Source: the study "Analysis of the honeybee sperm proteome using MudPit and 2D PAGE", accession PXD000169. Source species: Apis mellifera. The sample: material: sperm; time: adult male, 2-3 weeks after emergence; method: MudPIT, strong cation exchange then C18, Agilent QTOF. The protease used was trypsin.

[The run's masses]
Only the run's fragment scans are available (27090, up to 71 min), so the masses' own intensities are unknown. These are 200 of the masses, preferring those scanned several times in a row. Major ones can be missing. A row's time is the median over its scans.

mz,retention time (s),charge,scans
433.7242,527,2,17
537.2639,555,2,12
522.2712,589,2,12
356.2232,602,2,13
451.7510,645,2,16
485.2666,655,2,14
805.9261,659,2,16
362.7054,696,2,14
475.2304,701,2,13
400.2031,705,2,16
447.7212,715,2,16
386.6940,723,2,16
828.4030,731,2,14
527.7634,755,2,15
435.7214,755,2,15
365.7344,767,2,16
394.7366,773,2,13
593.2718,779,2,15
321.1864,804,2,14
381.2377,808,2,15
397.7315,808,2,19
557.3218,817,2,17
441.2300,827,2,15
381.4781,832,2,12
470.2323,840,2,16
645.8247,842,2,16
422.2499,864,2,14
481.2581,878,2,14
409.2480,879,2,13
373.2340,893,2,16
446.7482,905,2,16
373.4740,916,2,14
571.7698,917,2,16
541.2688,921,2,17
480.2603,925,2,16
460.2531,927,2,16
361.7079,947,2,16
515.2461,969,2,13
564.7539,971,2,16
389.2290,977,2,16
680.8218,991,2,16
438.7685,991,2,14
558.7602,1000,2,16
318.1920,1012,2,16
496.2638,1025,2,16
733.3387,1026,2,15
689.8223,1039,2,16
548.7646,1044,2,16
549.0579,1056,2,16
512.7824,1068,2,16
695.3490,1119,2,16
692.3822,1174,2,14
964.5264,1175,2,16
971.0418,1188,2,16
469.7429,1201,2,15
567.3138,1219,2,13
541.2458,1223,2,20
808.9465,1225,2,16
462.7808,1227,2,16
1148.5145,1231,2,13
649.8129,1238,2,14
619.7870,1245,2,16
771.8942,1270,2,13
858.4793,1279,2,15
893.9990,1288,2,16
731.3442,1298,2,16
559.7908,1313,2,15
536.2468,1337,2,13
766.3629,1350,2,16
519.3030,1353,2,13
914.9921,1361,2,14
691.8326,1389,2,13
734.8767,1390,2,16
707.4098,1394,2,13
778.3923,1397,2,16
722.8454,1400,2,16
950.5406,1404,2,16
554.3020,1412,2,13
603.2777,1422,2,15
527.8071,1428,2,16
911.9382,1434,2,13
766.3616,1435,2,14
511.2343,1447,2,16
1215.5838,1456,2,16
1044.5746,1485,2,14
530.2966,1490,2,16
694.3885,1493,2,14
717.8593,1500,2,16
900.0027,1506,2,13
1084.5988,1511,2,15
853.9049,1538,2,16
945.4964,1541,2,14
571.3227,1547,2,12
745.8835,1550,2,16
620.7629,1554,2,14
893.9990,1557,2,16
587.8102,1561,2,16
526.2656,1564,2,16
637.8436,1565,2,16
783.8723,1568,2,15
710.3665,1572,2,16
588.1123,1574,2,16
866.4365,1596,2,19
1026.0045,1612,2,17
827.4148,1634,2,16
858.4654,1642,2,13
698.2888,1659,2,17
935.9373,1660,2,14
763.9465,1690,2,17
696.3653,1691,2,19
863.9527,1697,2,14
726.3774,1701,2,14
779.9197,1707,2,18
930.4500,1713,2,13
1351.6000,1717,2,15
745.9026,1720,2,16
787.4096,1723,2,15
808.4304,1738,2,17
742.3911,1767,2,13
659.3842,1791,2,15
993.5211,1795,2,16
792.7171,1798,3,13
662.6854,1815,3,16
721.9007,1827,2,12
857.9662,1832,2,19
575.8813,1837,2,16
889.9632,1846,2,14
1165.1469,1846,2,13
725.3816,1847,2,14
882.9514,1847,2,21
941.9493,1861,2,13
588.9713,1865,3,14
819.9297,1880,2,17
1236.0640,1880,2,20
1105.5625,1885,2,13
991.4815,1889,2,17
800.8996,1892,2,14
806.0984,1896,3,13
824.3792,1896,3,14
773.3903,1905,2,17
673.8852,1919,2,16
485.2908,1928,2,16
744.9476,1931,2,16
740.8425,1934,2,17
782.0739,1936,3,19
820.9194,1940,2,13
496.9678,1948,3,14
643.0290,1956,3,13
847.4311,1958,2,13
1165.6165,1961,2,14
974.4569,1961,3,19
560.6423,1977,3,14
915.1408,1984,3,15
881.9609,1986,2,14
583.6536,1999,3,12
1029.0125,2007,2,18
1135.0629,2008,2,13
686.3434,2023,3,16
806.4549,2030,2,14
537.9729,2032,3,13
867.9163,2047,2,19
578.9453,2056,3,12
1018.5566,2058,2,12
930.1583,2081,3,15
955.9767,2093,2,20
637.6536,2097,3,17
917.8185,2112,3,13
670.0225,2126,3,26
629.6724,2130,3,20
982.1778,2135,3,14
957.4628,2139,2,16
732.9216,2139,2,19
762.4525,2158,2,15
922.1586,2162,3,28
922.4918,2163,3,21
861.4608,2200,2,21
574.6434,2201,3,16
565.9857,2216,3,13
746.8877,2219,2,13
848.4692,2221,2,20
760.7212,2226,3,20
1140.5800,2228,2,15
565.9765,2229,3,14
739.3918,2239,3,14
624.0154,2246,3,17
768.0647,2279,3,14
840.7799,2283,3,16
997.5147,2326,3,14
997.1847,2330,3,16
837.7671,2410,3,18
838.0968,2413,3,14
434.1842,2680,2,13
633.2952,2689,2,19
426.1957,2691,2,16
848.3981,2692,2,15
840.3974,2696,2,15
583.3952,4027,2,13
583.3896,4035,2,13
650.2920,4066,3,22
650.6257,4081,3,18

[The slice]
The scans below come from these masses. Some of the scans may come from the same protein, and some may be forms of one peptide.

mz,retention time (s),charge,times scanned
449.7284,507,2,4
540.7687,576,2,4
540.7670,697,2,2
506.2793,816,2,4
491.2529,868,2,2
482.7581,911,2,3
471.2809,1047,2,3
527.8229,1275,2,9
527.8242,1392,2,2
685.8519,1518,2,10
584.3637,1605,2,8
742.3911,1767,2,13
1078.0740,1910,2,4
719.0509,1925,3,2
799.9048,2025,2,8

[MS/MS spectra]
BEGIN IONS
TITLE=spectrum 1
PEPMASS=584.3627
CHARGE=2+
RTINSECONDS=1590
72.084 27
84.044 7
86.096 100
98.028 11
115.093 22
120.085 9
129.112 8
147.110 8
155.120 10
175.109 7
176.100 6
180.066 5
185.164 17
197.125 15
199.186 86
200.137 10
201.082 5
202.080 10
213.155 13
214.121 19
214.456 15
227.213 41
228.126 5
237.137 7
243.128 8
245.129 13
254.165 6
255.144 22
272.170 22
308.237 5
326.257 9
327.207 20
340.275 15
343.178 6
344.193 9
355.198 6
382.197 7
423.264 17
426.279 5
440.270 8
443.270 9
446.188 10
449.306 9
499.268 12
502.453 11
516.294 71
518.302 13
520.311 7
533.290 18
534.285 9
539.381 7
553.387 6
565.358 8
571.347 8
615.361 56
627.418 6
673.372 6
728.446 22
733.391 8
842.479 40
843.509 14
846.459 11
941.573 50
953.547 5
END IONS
Peak assignments: 272.170 y2; 516.294 y4; 615.361 y5; 728.446 y6; 842.479 y7; 941.573 y8; 440.270 b4; 553.387 b5; 254.165 y2-H2O; 255.144 y2-NH3; 499.268 y4-NH3; 308.237 b3-H2O; 423.264 b4-NH3; 199.186 a2; 197.125 int VP; 214.121 int VN; 245.129 int PF; 327.207 int LVN; 344.193 int VPF; 86.096 immonium L/I; 129.112 immonium R
Match: LLVNLVPFPR (99%)
Source protein: Tubulin beta chain isoform X1 (100577548, A0A7M7GW20)

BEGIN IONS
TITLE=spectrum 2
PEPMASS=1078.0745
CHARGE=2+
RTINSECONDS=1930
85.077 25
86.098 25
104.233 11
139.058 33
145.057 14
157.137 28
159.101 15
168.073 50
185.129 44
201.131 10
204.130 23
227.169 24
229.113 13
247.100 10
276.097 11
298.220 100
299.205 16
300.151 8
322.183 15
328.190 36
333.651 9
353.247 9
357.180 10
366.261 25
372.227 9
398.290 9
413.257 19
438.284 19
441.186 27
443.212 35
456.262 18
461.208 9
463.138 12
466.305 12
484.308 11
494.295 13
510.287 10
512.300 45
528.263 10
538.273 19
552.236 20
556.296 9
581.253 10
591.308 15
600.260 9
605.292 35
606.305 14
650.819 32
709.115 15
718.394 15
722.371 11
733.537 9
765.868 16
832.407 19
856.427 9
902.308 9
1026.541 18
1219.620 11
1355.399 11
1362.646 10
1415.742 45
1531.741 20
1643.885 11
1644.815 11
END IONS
Peak assignments: 204.130 y2; 605.292 y6; 718.394 y7; 1415.742 y14; 765.868 y15++; 1643.885 y16; 185.129 b2; 298.220 b3; 512.300 b5; 650.819 y13-H2O++; 494.295 b5-H2O; 157.137 a2; 484.308 a5; 328.190 int LVD; 443.212 int VDLD; 86.098 immonium L/I; 606.305 y6 isotope
Match: AILVDLDPSSVNNVLSGAWGK (90%)
Source protein: Tubulin beta chain isoform X1 (100577548, A0A7M7GW20)

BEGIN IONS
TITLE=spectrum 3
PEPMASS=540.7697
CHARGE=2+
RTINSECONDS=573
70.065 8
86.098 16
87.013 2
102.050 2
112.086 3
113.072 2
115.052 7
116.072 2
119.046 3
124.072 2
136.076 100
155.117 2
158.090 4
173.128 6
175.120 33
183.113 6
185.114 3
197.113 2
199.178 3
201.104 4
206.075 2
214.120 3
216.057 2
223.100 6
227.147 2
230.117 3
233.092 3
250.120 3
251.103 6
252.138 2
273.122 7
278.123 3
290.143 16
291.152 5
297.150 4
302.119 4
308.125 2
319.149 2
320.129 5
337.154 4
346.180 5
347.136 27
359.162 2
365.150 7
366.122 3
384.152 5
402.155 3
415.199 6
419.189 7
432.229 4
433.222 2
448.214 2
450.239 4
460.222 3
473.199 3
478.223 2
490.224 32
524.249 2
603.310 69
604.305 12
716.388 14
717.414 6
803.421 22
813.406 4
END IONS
Peak assignments: 175.120 y1; 290.143 y2; 419.189 y3; 490.224 y4; 603.310 y5; 716.388 y6; 803.421 y7; 115.052 b2; 278.123 b3; 365.150 b4; 478.223 b5; 158.090 y1-NH3; 273.122 y2-NH3; 402.155 y3-NH3; 473.199 y4-NH3; 347.136 b4-H2O; 460.222 b5-H2O; 250.120 a3; 337.154 a4; 450.239 a5; 233.092 int YS-H2O; 251.103 int YS; 308.125 int GYS; 86.098 immonium L/I; 112.086 immonium R-NH3; 136.076 immonium Y; 291.152 y2 isotope; 604.305 y5 isotope
Match: GGYSIIAEDR (99%)
Source protein: Uncharacterized protein LOC102654206 (102654206, A0A7M7GRQ1)

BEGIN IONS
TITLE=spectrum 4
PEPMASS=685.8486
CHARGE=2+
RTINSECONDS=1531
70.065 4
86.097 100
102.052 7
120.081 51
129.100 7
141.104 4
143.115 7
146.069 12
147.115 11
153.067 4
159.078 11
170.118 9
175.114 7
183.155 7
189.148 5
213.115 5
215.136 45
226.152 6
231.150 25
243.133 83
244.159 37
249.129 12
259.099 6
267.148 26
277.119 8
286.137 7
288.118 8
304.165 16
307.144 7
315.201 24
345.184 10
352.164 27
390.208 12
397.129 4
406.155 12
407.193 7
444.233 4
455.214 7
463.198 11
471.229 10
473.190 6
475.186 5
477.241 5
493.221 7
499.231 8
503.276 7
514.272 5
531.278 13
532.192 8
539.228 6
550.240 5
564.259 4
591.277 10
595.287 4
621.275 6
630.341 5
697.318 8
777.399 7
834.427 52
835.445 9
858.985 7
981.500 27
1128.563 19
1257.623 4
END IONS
Peak assignments: 147.115 y1; 244.159 y2; 315.201 y3; 444.233 y4; 531.278 y5; 630.341 y6; 777.399 y7; 834.427 y8; 981.500 y9; 1128.563 y10; 1257.623 y11; 243.133 b2; 390.208 b3; 129.100 y1-H2O; 226.152 y2-H2O; 215.136 a2; 277.119 int EF; 288.118 int SEA; 304.165 int GFV; 352.164 int FFG; 499.231 int FFGF; 70.065 immonium P; 86.097 immonium L/I; 102.052 immonium E; 120.081 immonium F
Match: IEFFGFVSEAPK (99%)
Source protein: Uncharacterized protein LOC102654206 (102654206, A0A7M7GRQ1)

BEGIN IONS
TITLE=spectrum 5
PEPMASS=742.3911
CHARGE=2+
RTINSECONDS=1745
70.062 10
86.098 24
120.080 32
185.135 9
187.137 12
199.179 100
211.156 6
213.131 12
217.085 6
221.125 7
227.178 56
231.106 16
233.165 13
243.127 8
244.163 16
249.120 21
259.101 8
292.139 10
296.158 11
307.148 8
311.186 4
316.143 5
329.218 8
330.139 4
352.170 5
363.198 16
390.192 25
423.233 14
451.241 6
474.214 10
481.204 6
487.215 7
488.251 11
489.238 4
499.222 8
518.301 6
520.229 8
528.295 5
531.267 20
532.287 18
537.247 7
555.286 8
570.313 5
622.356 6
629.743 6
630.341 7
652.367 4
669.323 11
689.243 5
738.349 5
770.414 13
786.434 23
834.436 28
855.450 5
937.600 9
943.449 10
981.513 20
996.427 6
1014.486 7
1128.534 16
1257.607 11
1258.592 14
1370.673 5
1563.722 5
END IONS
Compared with scan 4, the neutral mass is about 113.09 Da heavier. The peaks in common include that scan's y2, y5, y6, y8, y9 and y11.
Peak assignments: 244.163 y2; 531.267 y5; 630.341 y6; 834.436 y8; 981.513 y9; 1128.534 y10; 1257.607 y11; 1370.673 y12; 227.178 b2; 199.179 a2; 217.085 int SE; 243.127 int IE; 316.143 int VSE; 481.204 int EFFG; 499.222 int FFGF; 86.098 immonium L/I; 120.080 immonium F; 1258.592 y11 isotope
Match: LIEFFGFVSEAPK (99%)
Source protein: Uncharacterized protein LOC102654206 (102654206, A0A7M7GRQ1)

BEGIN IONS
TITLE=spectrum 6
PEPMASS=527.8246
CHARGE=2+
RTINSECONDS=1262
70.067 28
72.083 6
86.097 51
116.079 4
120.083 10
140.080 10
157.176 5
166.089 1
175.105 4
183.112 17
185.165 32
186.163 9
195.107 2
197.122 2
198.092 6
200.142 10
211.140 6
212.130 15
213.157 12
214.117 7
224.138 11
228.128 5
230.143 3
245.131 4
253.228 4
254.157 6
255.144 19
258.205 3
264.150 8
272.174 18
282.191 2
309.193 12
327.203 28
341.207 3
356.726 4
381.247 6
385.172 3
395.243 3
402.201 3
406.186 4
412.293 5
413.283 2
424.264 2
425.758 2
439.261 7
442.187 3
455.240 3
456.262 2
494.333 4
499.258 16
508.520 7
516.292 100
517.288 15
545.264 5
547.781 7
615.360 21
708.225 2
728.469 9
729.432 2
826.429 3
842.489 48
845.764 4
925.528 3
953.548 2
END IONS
Against scan 1, this peptide measures about 113.08 Da lighter. Shared peaks include scan 1's y2, y4, y5 and y7. Moved by the same mass: scan 1's b4 to 327.203 (b3 here).
Peak assignments: 272.174 y2; 516.292 y4; 615.360 y5; 842.489 y7; 213.157 b2; 327.203 b3; 254.157 y2-H2O; 255.144 y2-NH3; 499.258 y4-NH3; 309.193 b3-H2O; 185.165 a2; 214.117 int VN; 245.131 int PF; 70.067 immonium P; 72.083 immonium V; 86.097 immonium L/I; 120.083 immonium F; 517.288 y4 isotope
Match: LVNLVPFPR (99%)
Source protein: Tubulin beta chain isoform X1 (100577548, A0A7M7GW20)

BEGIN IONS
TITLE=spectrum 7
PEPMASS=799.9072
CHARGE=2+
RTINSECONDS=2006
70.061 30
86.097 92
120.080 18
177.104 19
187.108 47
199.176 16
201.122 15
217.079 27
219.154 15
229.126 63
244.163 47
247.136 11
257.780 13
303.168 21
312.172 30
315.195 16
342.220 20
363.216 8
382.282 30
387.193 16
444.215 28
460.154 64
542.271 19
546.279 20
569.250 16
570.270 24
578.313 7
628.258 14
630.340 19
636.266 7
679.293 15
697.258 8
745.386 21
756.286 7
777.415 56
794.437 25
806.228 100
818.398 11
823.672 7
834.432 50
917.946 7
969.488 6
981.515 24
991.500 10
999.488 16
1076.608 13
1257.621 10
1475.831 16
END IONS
Against scan 5, the neutral mass is about 115.03 Da heavier. Shared peaks include that scan's y2, y6, y8, y9 and y11.
Peak assignments: 244.163 y2; 315.195 y3; 630.340 y6; 777.415 y7; 834.432 y8; 981.515 y9; 1257.621 y11; 229.126 b2; 969.488 b8; 201.122 a2; 387.193 int VSEA; 86.097 immonium L/I; 120.080 immonium F
Match: DLIEFFGFVSEAPK (99%)
Source protein: Uncharacterized protein LOC102654206 (102654206, A0A7M7GRQ1)

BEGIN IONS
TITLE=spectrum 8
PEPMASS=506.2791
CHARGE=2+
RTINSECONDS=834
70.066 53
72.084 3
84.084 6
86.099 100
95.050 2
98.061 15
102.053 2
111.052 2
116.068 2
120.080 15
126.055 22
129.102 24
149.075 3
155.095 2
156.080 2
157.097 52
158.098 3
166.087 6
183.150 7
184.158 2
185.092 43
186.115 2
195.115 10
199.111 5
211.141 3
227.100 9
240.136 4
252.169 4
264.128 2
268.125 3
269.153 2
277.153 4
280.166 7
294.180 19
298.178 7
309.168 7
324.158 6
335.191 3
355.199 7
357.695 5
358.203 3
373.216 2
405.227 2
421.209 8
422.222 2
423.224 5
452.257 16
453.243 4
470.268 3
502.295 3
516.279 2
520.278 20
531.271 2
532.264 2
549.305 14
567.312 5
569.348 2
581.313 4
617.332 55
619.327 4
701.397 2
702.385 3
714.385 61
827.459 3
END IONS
Peak assignments: 166.087 y1; 294.180 y2; 423.224 y3; 520.278 y4; 617.332 y5; 309.168 y5++; 714.385 y6; 357.695 y6++; 827.459 y7; 185.092 b2; 298.178 b3; 277.153 y2-NH3; 280.166 b3-H2O; 157.097 a2; 183.150 int PI-CO; 195.115 int PP; 199.111 int PE-CO; 211.141 int PI; 227.100 int PE; 324.158 int PPE; 355.199 int PEK; 421.209 int PPPE; 452.257 int PPEK; 549.305 int PPPEK; 70.066 immonium P; 84.084 immonium K-NH3; 86.099 immonium L/I; 102.053 immonium E; 120.080 immonium F; 158.098 a2 isotope
Match: SPIPPPEKF (99%)
Source protein: Uncharacterized protein LOC102654206 (102654206, A0A7M7GRQ1)

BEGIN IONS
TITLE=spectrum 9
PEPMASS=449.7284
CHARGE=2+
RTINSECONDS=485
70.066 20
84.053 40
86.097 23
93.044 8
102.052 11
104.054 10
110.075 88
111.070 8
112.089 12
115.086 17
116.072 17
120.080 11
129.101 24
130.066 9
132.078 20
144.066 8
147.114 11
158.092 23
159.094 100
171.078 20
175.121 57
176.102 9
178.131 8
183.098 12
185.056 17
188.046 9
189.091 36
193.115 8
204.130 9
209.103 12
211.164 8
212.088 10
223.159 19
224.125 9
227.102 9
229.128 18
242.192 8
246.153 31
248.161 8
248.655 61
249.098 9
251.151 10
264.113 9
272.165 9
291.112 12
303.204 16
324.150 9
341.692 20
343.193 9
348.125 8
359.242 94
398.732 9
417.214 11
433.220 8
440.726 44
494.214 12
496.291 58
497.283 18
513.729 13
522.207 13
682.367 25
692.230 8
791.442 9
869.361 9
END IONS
Peak assignments: 175.121 y1; 246.153 y2; 359.242 y3; 496.291 y4; 248.655 y4++; 682.367 y5; 341.692 y5++; 158.092 y1-NH3; 229.128 y2-NH3; 522.207 b4-H2O; 102.052 a1; 189.091 a2; 440.726 p-H2O++; 223.159 int HL-CO; 251.151 int HL; 324.150 int WH; 86.097 immonium L/I; 112.089 immonium R-NH3; 159.094 immonium W
Match: ESWHLAR (99%)
Source protein: Uncharacterized protein LOC102654206 (102654206, A0A7M7GRQ1)

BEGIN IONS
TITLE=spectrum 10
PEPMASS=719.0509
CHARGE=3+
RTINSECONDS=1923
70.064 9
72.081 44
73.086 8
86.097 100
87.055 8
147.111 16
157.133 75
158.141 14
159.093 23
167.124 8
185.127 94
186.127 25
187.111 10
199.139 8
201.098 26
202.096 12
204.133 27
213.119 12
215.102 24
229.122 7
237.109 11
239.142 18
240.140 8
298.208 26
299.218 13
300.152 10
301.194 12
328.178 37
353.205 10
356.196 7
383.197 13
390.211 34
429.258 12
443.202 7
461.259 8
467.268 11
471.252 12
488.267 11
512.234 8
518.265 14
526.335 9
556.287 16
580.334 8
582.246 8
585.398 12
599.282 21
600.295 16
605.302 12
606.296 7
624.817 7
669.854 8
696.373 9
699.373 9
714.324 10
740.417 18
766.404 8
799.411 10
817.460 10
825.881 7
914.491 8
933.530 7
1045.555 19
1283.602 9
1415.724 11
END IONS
Same neutral mass as scan 2, in a different charge state and at about the same time. Shared peaks include that scan's b2, y2, y6 and y14.
Peak assignments: 147.111 y1; 204.133 y2; 390.211 y3; 461.259 y4; 518.265 y5; 605.302 y6; 817.460 y8; 1045.555 y10; 1415.724 y14; 185.127 b2; 298.208 b3; 740.417 b7; 187.111 y2-NH3; 914.491 y9-NH3; 699.373 y14-H2O++; 157.133 a2; 215.102 int VD; 599.282 int PSSVNN; 70.064 immonium P; 72.081 immonium V; 86.097 immonium L/I; 87.055 immonium N; 159.093 immonium W; 73.086 immonium V isotope; 186.127 b2 isotope; 600.295 int PSSVNN isotope; 606.296 y6 isotope
Match: AILVDLDPSSVNNVLSGAWGK (99%)
Source protein: Tubulin beta chain isoform X1 (100577548, A0A7M7GW20)

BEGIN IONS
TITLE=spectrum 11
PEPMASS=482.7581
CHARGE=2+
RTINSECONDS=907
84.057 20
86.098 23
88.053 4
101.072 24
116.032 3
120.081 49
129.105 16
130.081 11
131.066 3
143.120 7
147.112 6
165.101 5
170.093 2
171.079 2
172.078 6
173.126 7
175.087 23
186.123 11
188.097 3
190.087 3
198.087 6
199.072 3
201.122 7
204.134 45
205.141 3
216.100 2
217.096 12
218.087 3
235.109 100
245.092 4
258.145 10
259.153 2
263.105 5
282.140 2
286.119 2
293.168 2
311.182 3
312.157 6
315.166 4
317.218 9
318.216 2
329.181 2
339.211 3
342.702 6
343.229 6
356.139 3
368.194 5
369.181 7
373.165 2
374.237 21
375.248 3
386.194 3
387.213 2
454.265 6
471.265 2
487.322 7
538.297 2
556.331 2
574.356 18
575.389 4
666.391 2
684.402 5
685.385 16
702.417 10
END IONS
Peak assignments: 147.112 y1; 204.134 y2; 317.218 y3; 374.237 y4; 487.322 y5; 574.356 y6; 702.417 y7; 263.105 b2; 129.105 y1-H2O; 186.123 y2-H2O; 684.402 y7-H2O; 685.385 y7-NH3; 342.702 y7-H2O++; 245.092 b2-H2O; 235.109 a2; 173.126 int SL-CO; 198.087 int QS-H2O; 201.122 int SL; 216.100 int QS; 258.145 int SLG; 329.181 int QSL; 86.098 immonium L/I; 101.072 immonium Q; 120.081 immonium F; 205.141 y2 isotope; 259.153 int SLG isotope; 318.216 y3 isotope
Match: DFQSLGIGK (99%)
Source protein: Uncharacterized protein LOC102654206 (102654206, A0A7M7GRQ1)

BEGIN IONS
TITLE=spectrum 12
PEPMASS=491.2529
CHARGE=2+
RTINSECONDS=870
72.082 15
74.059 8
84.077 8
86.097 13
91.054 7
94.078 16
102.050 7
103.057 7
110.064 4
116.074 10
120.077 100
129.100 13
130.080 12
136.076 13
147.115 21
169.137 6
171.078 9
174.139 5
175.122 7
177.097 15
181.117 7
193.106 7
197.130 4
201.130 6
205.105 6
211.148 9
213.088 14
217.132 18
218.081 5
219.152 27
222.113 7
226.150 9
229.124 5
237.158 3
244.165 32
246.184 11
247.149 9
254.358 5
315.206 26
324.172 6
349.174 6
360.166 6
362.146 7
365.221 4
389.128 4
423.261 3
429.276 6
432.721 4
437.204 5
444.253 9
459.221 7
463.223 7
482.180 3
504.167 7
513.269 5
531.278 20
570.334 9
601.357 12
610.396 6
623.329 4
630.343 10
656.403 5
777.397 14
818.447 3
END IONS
Against scan 4, the neutral mass is about 389.19 Da lighter. The peaks in common include scan 4's y1, y2, y3, y5, y6 and y7.
Peak assignments: 147.115 y1; 244.165 y2; 315.206 y3; 444.253 y4; 531.278 y5; 630.343 y6; 777.397 y7; 205.105 b2; 129.100 y1-H2O; 513.269 y5-H2O; 120.077 a1; 177.097 a2; 324.172 a3; 219.152 int FV-CO; 247.149 int FV; 463.223 int FVSE; 72.082 immonium V
Match: FGFVSEAPK (99%)
Source protein: Uncharacterized protein LOC102654206 (102654206, A0A7M7GRQ1)

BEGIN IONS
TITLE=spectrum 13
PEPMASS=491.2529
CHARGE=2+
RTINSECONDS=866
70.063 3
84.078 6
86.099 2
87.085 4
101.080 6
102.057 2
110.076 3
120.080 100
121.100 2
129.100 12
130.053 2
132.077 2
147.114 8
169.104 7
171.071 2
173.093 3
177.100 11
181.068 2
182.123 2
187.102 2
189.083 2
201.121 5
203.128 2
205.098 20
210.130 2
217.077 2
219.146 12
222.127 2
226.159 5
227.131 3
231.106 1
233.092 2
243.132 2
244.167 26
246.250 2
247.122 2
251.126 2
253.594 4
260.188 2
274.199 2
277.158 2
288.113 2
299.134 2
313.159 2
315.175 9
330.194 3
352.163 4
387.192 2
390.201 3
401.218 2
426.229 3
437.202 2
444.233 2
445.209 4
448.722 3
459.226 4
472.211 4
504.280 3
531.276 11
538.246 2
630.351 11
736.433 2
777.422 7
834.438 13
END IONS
The same precursor as scan 12 and at about the same time. Recurring here: scan 12's b2, y1, y2, y5 and y6.
Peak assignments: 147.114 y1; 244.167 y2; 444.233 y4; 531.276 y5; 630.351 y6; 777.422 y7; 834.438 y8; 205.098 b2; 352.163 b3; 538.246 b5; 129.100 y1-H2O; 226.159 y2-H2O; 227.131 y2-NH3; 426.229 y4-H2O; 177.100 a2; 387.192 int VSEA; 70.063 immonium P; 84.078 immonium K-NH3; 102.057 immonium E; 120.080 immonium F
Match: FGFVSEAPK (99%)
Source protein: Uncharacterized protein LOC102654206 (102654206, A0A7M7GRQ1)

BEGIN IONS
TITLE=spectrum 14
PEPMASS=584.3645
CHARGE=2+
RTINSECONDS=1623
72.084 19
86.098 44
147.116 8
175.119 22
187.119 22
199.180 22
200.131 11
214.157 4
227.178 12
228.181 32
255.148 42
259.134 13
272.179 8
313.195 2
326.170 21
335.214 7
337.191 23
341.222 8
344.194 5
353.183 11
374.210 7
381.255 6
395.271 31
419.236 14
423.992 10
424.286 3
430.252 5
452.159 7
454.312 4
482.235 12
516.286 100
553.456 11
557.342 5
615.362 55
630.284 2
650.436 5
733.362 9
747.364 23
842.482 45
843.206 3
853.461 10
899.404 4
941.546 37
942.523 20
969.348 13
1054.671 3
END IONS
Same precursor as scan 1. Recurring here: that scan's y4, y5 and y7.
Peak assignments: 175.119 y1; 272.179 y2; 419.236 y3; 516.286 y4; 615.362 y5; 842.482 y7; 941.546 y8; 1054.671 y9; 227.178 b2; 255.148 y2-NH3; 199.180 a2; 344.194 int VPF; 86.098 immonium L/I
Match: LLVNLVPFPR (99%)
Source protein: Tubulin beta chain isoform X1 (100577548, A0A7M7GW20)

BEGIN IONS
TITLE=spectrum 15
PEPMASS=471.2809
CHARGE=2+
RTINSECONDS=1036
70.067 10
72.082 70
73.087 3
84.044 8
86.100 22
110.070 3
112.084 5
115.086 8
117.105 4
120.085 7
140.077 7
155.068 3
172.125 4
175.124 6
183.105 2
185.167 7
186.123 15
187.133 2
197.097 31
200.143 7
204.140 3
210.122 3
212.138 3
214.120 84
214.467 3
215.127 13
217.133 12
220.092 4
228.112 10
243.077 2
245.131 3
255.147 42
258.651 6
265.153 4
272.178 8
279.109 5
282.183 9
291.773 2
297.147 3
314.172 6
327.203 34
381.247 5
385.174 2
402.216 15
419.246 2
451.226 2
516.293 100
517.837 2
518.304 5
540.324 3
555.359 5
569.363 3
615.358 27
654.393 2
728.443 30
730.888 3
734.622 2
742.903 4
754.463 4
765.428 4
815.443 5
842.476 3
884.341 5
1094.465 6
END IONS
Compared with scan 6, the neutral mass is about 113.09 Da lighter. The peaks in common include scan 6's y2, y4, y5 and y7. Shifted by that mass: scan 6's b3 to 214.120 (b2 here).
Peak assignments: 175.124 y1; 272.178 y2; 419.246 y3; 516.293 y4; 258.651 y4++; 615.358 y5; 728.443 y6; 842.476 y7; 214.120 b2; 327.203 b3; 255.147 y2-NH3; 402.216 y3-NH3; 197.097 b2-NH3; 186.123 a2; 217.133 int PF-CO; 245.131 int PF; 70.067 immonium P; 72.082 immonium V; 73.087 immonium V isotope; 215.127 b2 isotope
Match: VNLVPFPR (99%)
Source protein: Tubulin beta chain isoform X1 (100577548, A0A7M7GW20)

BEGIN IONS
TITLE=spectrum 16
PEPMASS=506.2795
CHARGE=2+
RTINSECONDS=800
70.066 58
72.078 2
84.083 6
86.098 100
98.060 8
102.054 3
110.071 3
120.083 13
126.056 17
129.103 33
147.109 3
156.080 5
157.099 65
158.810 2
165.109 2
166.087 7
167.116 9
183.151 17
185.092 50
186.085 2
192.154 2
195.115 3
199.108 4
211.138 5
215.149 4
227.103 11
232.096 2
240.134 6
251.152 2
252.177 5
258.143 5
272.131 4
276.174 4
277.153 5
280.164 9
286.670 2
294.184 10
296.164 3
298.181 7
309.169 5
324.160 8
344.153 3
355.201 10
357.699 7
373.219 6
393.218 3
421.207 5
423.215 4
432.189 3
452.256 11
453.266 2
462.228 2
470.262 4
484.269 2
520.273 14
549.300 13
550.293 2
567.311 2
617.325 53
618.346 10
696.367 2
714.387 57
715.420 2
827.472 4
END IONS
The same precursor as scan 8. Shared peaks include that scan's y2, y3, y4, y5, y5++, y6, y6++ and y7.
Peak assignments: 166.087 y1; 294.184 y2; 423.215 y3; 520.273 y4; 617.325 y5; 309.169 y5++; 714.387 y6; 357.699 y6++; 827.472 y7; 185.092 b2; 298.181 b3; 276.174 y2-H2O; 277.153 y2-NH3; 696.367 y6-H2O; 280.164 b3-H2O; 157.099 a2; 167.116 int PP-CO; 195.115 int PP; 199.108 int PE-CO; 227.103 int PE; 240.134 int EK-H2O; 258.143 int EK; 324.160 int PPE; 355.201 int PEK; 421.207 int PPPE; 452.256 int PPEK; 549.300 int PPPEK; 70.066 immonium P; 84.083 immonium K-NH3; 86.098 immonium L/I; 102.054 immonium E; 120.083 immonium F; 453.266 int PPEK isotope
Match: SPIPPPEKF (99%)
Source protein: Uncharacterized protein LOC102654206 (102654206, A0A7M7GRQ1)

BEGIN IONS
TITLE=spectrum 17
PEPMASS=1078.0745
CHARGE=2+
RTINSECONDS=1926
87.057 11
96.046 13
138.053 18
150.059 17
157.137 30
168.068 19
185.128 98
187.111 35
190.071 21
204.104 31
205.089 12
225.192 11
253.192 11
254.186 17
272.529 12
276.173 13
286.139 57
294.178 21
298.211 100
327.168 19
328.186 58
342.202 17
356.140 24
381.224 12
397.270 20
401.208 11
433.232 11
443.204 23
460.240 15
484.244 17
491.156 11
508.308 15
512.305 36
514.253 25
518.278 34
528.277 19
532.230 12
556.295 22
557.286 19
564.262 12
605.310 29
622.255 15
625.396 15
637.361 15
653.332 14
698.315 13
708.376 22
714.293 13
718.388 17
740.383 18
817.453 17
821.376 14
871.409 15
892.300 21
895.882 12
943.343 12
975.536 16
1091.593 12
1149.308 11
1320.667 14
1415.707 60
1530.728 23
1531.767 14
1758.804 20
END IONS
Same precursor as scan 2 and at about the same time. Recurring here: scan 2's b2, b5 and y7.
Peak assignments: 518.278 y5; 605.310 y6; 718.388 y7; 817.453 y8; 1415.707 y14; 708.376 y14++; 1530.728 y15; 1758.804 y17; 185.128 b2; 298.211 b3; 397.270 b4; 512.305 b5; 625.396 b6; 187.111 y2-NH3; 514.253 y10-H2O++; 871.409 y17-NH3++; 1320.667 b13-H2O; 157.137 a2; 328.186 int LVD; 87.057 immonium N
Match: AILVDLDPSSVNNVLSGAWGK (99%)
Source protein: Tubulin beta chain isoform X1 (100577548, A0A7M7GW20)

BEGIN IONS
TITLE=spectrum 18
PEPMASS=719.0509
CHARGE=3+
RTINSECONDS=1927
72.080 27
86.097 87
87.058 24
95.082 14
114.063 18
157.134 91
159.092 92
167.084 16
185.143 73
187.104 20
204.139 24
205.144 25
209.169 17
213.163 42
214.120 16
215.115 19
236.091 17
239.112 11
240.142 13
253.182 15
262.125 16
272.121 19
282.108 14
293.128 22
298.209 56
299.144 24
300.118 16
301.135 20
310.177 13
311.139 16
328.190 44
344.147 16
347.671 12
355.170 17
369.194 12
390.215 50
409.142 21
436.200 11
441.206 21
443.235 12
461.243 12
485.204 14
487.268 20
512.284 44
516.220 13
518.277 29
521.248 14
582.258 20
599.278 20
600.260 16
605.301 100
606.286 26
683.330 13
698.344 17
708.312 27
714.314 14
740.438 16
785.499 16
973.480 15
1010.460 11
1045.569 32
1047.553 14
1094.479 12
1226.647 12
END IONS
Same precursor as scan 10 and at about the same time. Recurring here: that scan's b3, y2, y3, y5, y6 and y10.
Peak assignments: 204.139 y2; 390.215 y3; 461.243 y4; 518.277 y5; 605.301 y6; 1045.569 y10; 298.209 b3; 740.438 b7; 187.104 y2-NH3; 157.134 a2; 272.121 int PSS; 282.108 int DPS-H2O; 300.118 int DPS; 328.190 int LVD; 344.147 int DLD; 441.206 int DLDP; 599.278 int PSSVNN; 72.080 immonium V; 86.097 immonium L/I; 87.058 immonium N; 159.092 immonium W
Match: AILVDLDPSSVNNVLSGAWGK (90%)
Source protein: Tubulin beta chain isoform X1 (100577548, A0A7M7GW20)

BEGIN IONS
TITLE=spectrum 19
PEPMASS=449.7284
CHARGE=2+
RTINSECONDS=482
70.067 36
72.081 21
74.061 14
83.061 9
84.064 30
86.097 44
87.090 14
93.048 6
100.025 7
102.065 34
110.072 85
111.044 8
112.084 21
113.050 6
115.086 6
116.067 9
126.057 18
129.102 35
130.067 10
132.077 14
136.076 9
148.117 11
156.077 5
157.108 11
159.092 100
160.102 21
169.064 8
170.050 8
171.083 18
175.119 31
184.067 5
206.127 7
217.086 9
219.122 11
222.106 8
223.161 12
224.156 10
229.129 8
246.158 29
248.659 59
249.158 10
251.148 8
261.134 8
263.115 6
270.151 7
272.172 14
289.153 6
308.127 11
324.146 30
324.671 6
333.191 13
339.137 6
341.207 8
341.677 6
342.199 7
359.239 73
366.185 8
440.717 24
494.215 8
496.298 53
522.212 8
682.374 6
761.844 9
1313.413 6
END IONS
Same precursor as scan 9 and at about the same time. Shared peaks include scan 9's y1, y2, y3, y4, y4++ and y5.
Peak assignments: 175.119 y1; 246.158 y2; 359.239 y3; 496.298 y4; 248.659 y4++; 682.374 y5; 217.086 b2; 157.108 y1-H2O; 229.129 y2-NH3; 333.191 y5-NH3++; 522.212 b4-H2O; 440.717 p-H2O++; 251.148 int HL; 324.146 int WH; 86.097 immonium L/I; 110.072 immonium H; 112.084 immonium R-NH3; 159.092 immonium W; 249.158 y4++ isotope
Match: ESWHLAR (99%)
Source protein: Uncharacterized protein LOC102654206 (102654206, A0A7M7GRQ1)

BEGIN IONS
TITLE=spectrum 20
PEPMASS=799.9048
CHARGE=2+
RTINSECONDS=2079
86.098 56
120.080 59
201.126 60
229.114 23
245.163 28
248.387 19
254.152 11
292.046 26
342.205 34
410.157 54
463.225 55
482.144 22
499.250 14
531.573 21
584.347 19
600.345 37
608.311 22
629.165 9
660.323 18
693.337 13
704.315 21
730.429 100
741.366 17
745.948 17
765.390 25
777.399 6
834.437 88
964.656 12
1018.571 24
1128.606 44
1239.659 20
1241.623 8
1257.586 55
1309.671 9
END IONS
Against scan 5, the neutral mass is about 115.03 Da heavier. The peaks in common include scan 5's y8 and y11. Moved by the same mass: scan 5's b2 to 342.205 (b3 here).
Peak assignments: 777.399 y7; 834.437 y8; 1128.606 y10; 1257.586 y11; 229.114 b2; 342.205 b3; 765.390 b6; 201.126 a2; 463.225 int FVSE; 86.098 immonium L/I; 120.080 immonium F
Match: DLIEFFGFVSEAPK (90%)
Source protein: Uncharacterized protein LOC102654206 (102654206, A0A7M7GRQ1)

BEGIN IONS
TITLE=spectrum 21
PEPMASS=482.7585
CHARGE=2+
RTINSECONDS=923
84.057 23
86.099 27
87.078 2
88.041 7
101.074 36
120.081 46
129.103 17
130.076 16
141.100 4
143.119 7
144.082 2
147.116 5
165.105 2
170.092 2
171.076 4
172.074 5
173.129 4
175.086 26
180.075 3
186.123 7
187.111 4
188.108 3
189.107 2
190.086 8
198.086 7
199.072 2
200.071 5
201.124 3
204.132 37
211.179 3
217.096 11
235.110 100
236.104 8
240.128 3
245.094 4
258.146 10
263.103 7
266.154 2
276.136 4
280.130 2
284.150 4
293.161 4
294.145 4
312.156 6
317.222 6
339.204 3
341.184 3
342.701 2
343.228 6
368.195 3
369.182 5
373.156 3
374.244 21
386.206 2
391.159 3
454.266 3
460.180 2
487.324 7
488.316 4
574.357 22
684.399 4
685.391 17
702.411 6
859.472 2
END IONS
The same precursor as scan 11 and at about the same time. Recurring here: that scan's b2, y1, y2, y3, y4, y5, y6 and y7.
Peak assignments: 147.116 y1; 204.132 y2; 317.222 y3; 374.244 y4; 487.324 y5; 574.357 y6; 702.411 y7; 263.103 b2; 391.159 b3; 129.103 y1-H2O; 186.123 y2-H2O; 187.111 y2-NH3; 684.399 y7-H2O; 685.391 y7-NH3; 342.701 y7-H2O++; 245.094 b2-H2O; 373.156 b3-H2O; 460.180 b4-H2O; 88.041 a1; 235.110 a2; 173.129 int SL-CO; 201.124 int SL; 258.146 int SLG; 276.136 int FQ; 386.206 int QSLG; 86.099 immonium L/I; 101.074 immonium Q; 120.081 immonium F
Match: DFQSLGIGK (99%)
Source protein: Uncharacterized protein LOC102654206 (102654206, A0A7M7GRQ1)

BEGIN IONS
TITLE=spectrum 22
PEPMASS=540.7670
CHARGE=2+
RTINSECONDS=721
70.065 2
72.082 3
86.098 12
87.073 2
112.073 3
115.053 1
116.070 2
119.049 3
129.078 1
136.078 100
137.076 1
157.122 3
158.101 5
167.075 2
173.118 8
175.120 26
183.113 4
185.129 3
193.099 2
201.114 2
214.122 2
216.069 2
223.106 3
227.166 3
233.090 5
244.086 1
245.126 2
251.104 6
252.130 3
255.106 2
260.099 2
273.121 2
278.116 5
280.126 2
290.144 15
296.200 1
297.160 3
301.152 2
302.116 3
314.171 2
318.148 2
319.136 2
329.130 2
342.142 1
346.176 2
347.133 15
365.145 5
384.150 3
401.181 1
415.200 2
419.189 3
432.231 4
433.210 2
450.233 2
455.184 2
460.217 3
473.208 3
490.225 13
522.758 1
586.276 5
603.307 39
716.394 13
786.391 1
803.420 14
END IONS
The same precursor as scan 3, but 2 min later. Shared peaks include that scan's b4, y1, y2, y3, y4, y5, y6 and y7.
Peak assignments: 175.120 y1; 290.144 y2; 419.189 y3; 490.225 y4; 603.307 y5; 716.394 y6; 803.420 y7; 115.053 b2; 278.116 b3; 365.145 b4; 273.121 y2-NH3; 401.181 y3-H2O; 473.208 y4-NH3; 586.276 y5-NH3; 786.391 y7-NH3; 260.099 b3-H2O; 347.133 b4-H2O; 460.217 b5-H2O; 185.129 int IA; 223.106 int YS-CO; 233.090 int YS-H2O; 251.104 int YS; 314.171 int IAE; 86.098 immonium L/I; 136.078 immonium Y
Match: GGYSIIAEDR (99%)
Source protein: Uncharacterized protein LOC102654206 (102654206, A0A7M7GRQ1)

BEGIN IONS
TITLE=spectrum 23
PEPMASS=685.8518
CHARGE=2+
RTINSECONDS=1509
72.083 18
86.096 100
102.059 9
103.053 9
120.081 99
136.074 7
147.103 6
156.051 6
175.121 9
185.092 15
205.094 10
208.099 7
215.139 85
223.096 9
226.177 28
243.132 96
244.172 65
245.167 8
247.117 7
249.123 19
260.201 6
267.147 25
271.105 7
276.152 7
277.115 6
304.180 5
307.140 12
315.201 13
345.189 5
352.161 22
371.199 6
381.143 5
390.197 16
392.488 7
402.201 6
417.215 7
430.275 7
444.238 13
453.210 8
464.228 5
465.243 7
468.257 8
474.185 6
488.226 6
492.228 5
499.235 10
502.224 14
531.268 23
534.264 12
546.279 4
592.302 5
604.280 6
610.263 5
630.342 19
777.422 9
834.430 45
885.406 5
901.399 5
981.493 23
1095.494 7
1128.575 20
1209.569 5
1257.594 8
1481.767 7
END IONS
Same precursor as scan 4 and at about the same time. The peaks in common include scan 4's b2, y3, y4, y5, y6, y8, y9 and y10.
Peak assignments: 244.172 y2; 315.201 y3; 444.238 y4; 531.268 y5; 630.342 y6; 777.422 y7; 834.430 y8; 981.493 y9; 1128.575 y10; 1257.594 y11; 243.132 b2; 390.197 b3; 215.139 a2; 205.094 int FG; 249.123 int EF-CO; 277.115 int EF; 352.161 int FFG; 499.235 int FFGF; 72.083 immonium V; 86.096 immonium L/I; 120.081 immonium F
Match: IEFFGFVSEAPK (99%)
Source protein: Uncharacterized protein LOC102654206 (102654206, A0A7M7GRQ1)

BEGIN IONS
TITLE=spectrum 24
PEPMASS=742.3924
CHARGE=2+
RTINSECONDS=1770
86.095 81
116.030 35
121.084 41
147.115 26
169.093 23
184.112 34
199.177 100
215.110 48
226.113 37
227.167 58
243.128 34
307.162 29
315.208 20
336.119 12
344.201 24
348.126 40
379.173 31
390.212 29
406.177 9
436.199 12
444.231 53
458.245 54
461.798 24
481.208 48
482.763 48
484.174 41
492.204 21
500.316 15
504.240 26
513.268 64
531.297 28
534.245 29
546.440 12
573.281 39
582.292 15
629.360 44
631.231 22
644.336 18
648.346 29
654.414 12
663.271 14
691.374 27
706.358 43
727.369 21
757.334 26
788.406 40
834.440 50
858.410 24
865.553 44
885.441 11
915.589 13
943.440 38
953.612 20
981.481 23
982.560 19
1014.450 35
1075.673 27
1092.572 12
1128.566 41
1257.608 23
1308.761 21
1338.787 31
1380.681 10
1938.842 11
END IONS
Against scan 23, the neutral mass is about 113.08 Da heavier. Shared peaks include that scan's y3, y4, y8, y9, y10 and y11.
Peak assignments: 147.115 y1; 315.208 y3; 444.231 y4; 531.297 y5; 834.440 y8; 981.481 y9; 1128.566 y10; 1257.608 y11; 227.167 b2; 513.268 y5-H2O; 307.162 y6-NH3++; 199.177 a2; 481.208 int EFFG; 86.095 immonium L/I
Match: LIEFFGFVSEAPK (99%)
Source protein: Uncharacterized protein LOC102654206 (102654206, A0A7M7GRQ1)

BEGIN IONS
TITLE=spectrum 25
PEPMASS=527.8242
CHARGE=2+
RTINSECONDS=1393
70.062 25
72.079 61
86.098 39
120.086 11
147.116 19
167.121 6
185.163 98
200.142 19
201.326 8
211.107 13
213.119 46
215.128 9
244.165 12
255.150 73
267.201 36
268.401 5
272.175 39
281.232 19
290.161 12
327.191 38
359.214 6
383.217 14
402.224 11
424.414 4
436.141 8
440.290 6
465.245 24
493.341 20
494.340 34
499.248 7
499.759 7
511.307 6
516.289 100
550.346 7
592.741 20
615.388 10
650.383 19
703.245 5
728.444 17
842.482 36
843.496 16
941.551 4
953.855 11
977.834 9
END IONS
Same precursor as scan 6, but 2 min later. The peaks in common include scan 6's y2, y4 and y7.
Peak assignments: 272.175 y2; 516.289 y4; 728.444 y6; 842.482 y7; 941.551 y8; 440.290 b4; 255.150 y2-NH3; 185.163 a2; 70.062 immonium P; 72.079 immonium V; 86.098 immonium L/I; 843.496 y7 isotope
Match: LVNLVPFPR (99%)
Source protein: Tubulin beta chain isoform X1 (100577548, A0A7M7GW20)

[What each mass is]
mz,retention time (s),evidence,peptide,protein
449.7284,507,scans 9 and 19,ESWHLAR,Uncharacterized protein LOC102654206 (A0A7M7GRQ1)
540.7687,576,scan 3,GGYSIIAEDR,Uncharacterized protein LOC102654206 (A0A7M7GRQ1)
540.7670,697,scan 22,GGYSIIAEDR,Uncharacterized protein LOC102654206 (A0A7M7GRQ1)
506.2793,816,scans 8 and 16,SPIPPPEKF,Uncharacterized protein LOC102654206 (A0A7M7GRQ1)
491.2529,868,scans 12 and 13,FGFVSEAPK,Uncharacterized protein LOC102654206 (A0A7M7GRQ1)
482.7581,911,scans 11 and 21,DFQSLGIGK,Uncharacterized protein LOC102654206 (A0A7M7GRQ1)
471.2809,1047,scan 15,VNLVPFPR,Tubulin beta chain isoform X1 (A0A7M7GW20)
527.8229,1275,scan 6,LVNLVPFPR,Tubulin beta chain isoform X1 (A0A7M7GW20)
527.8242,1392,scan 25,LVNLVPFPR,Tubulin beta chain isoform X1 (A0A7M7GW20)
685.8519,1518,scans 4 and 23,IEFFGFVSEAPK,Uncharacterized protein LOC102654206 (A0A7M7GRQ1)
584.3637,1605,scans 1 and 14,LLVNLVPFPR,Tubulin beta chain isoform X1 (A0A7M7GW20)
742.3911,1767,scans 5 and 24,LIEFFGFVSEAPK,Uncharacterized protein LOC102654206 (A0A7M7GRQ1)
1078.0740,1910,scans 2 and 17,AILVDLDPSSVNNVLSGAWGK,Tubulin beta chain isoform X1 (A0A7M7GW20)
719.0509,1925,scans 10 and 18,AILVDLDPSSVNNVLSGAWGK,Tubulin beta chain isoform X1 (A0A7M7GW20)
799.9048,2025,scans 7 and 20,DLIEFFGFVSEAPK,Uncharacterized protein LOC102654206 (A0A7M7GRQ1)

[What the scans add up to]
- Scans 1, 2, 6, 10, 14, 15, 17, 18 and 25: 4 peptides of Tubulin beta chain isoform X1 (100577548, A0A7M7GW20). These scans cover residues 77-97 and 267-276 of its 457 residues.
- Scans 3, 4, 5, 7, 8, 9, 11, 12, 13, 16, 19, 20, 21, 22, 23 and 24: 8 peptides of Uncharacterized protein LOC102654206 (102654206, A0A7M7GRQ1). These scans cover residues 102-111, 146-159, 180-188, 193-199 and 275-283 of its 283 residues.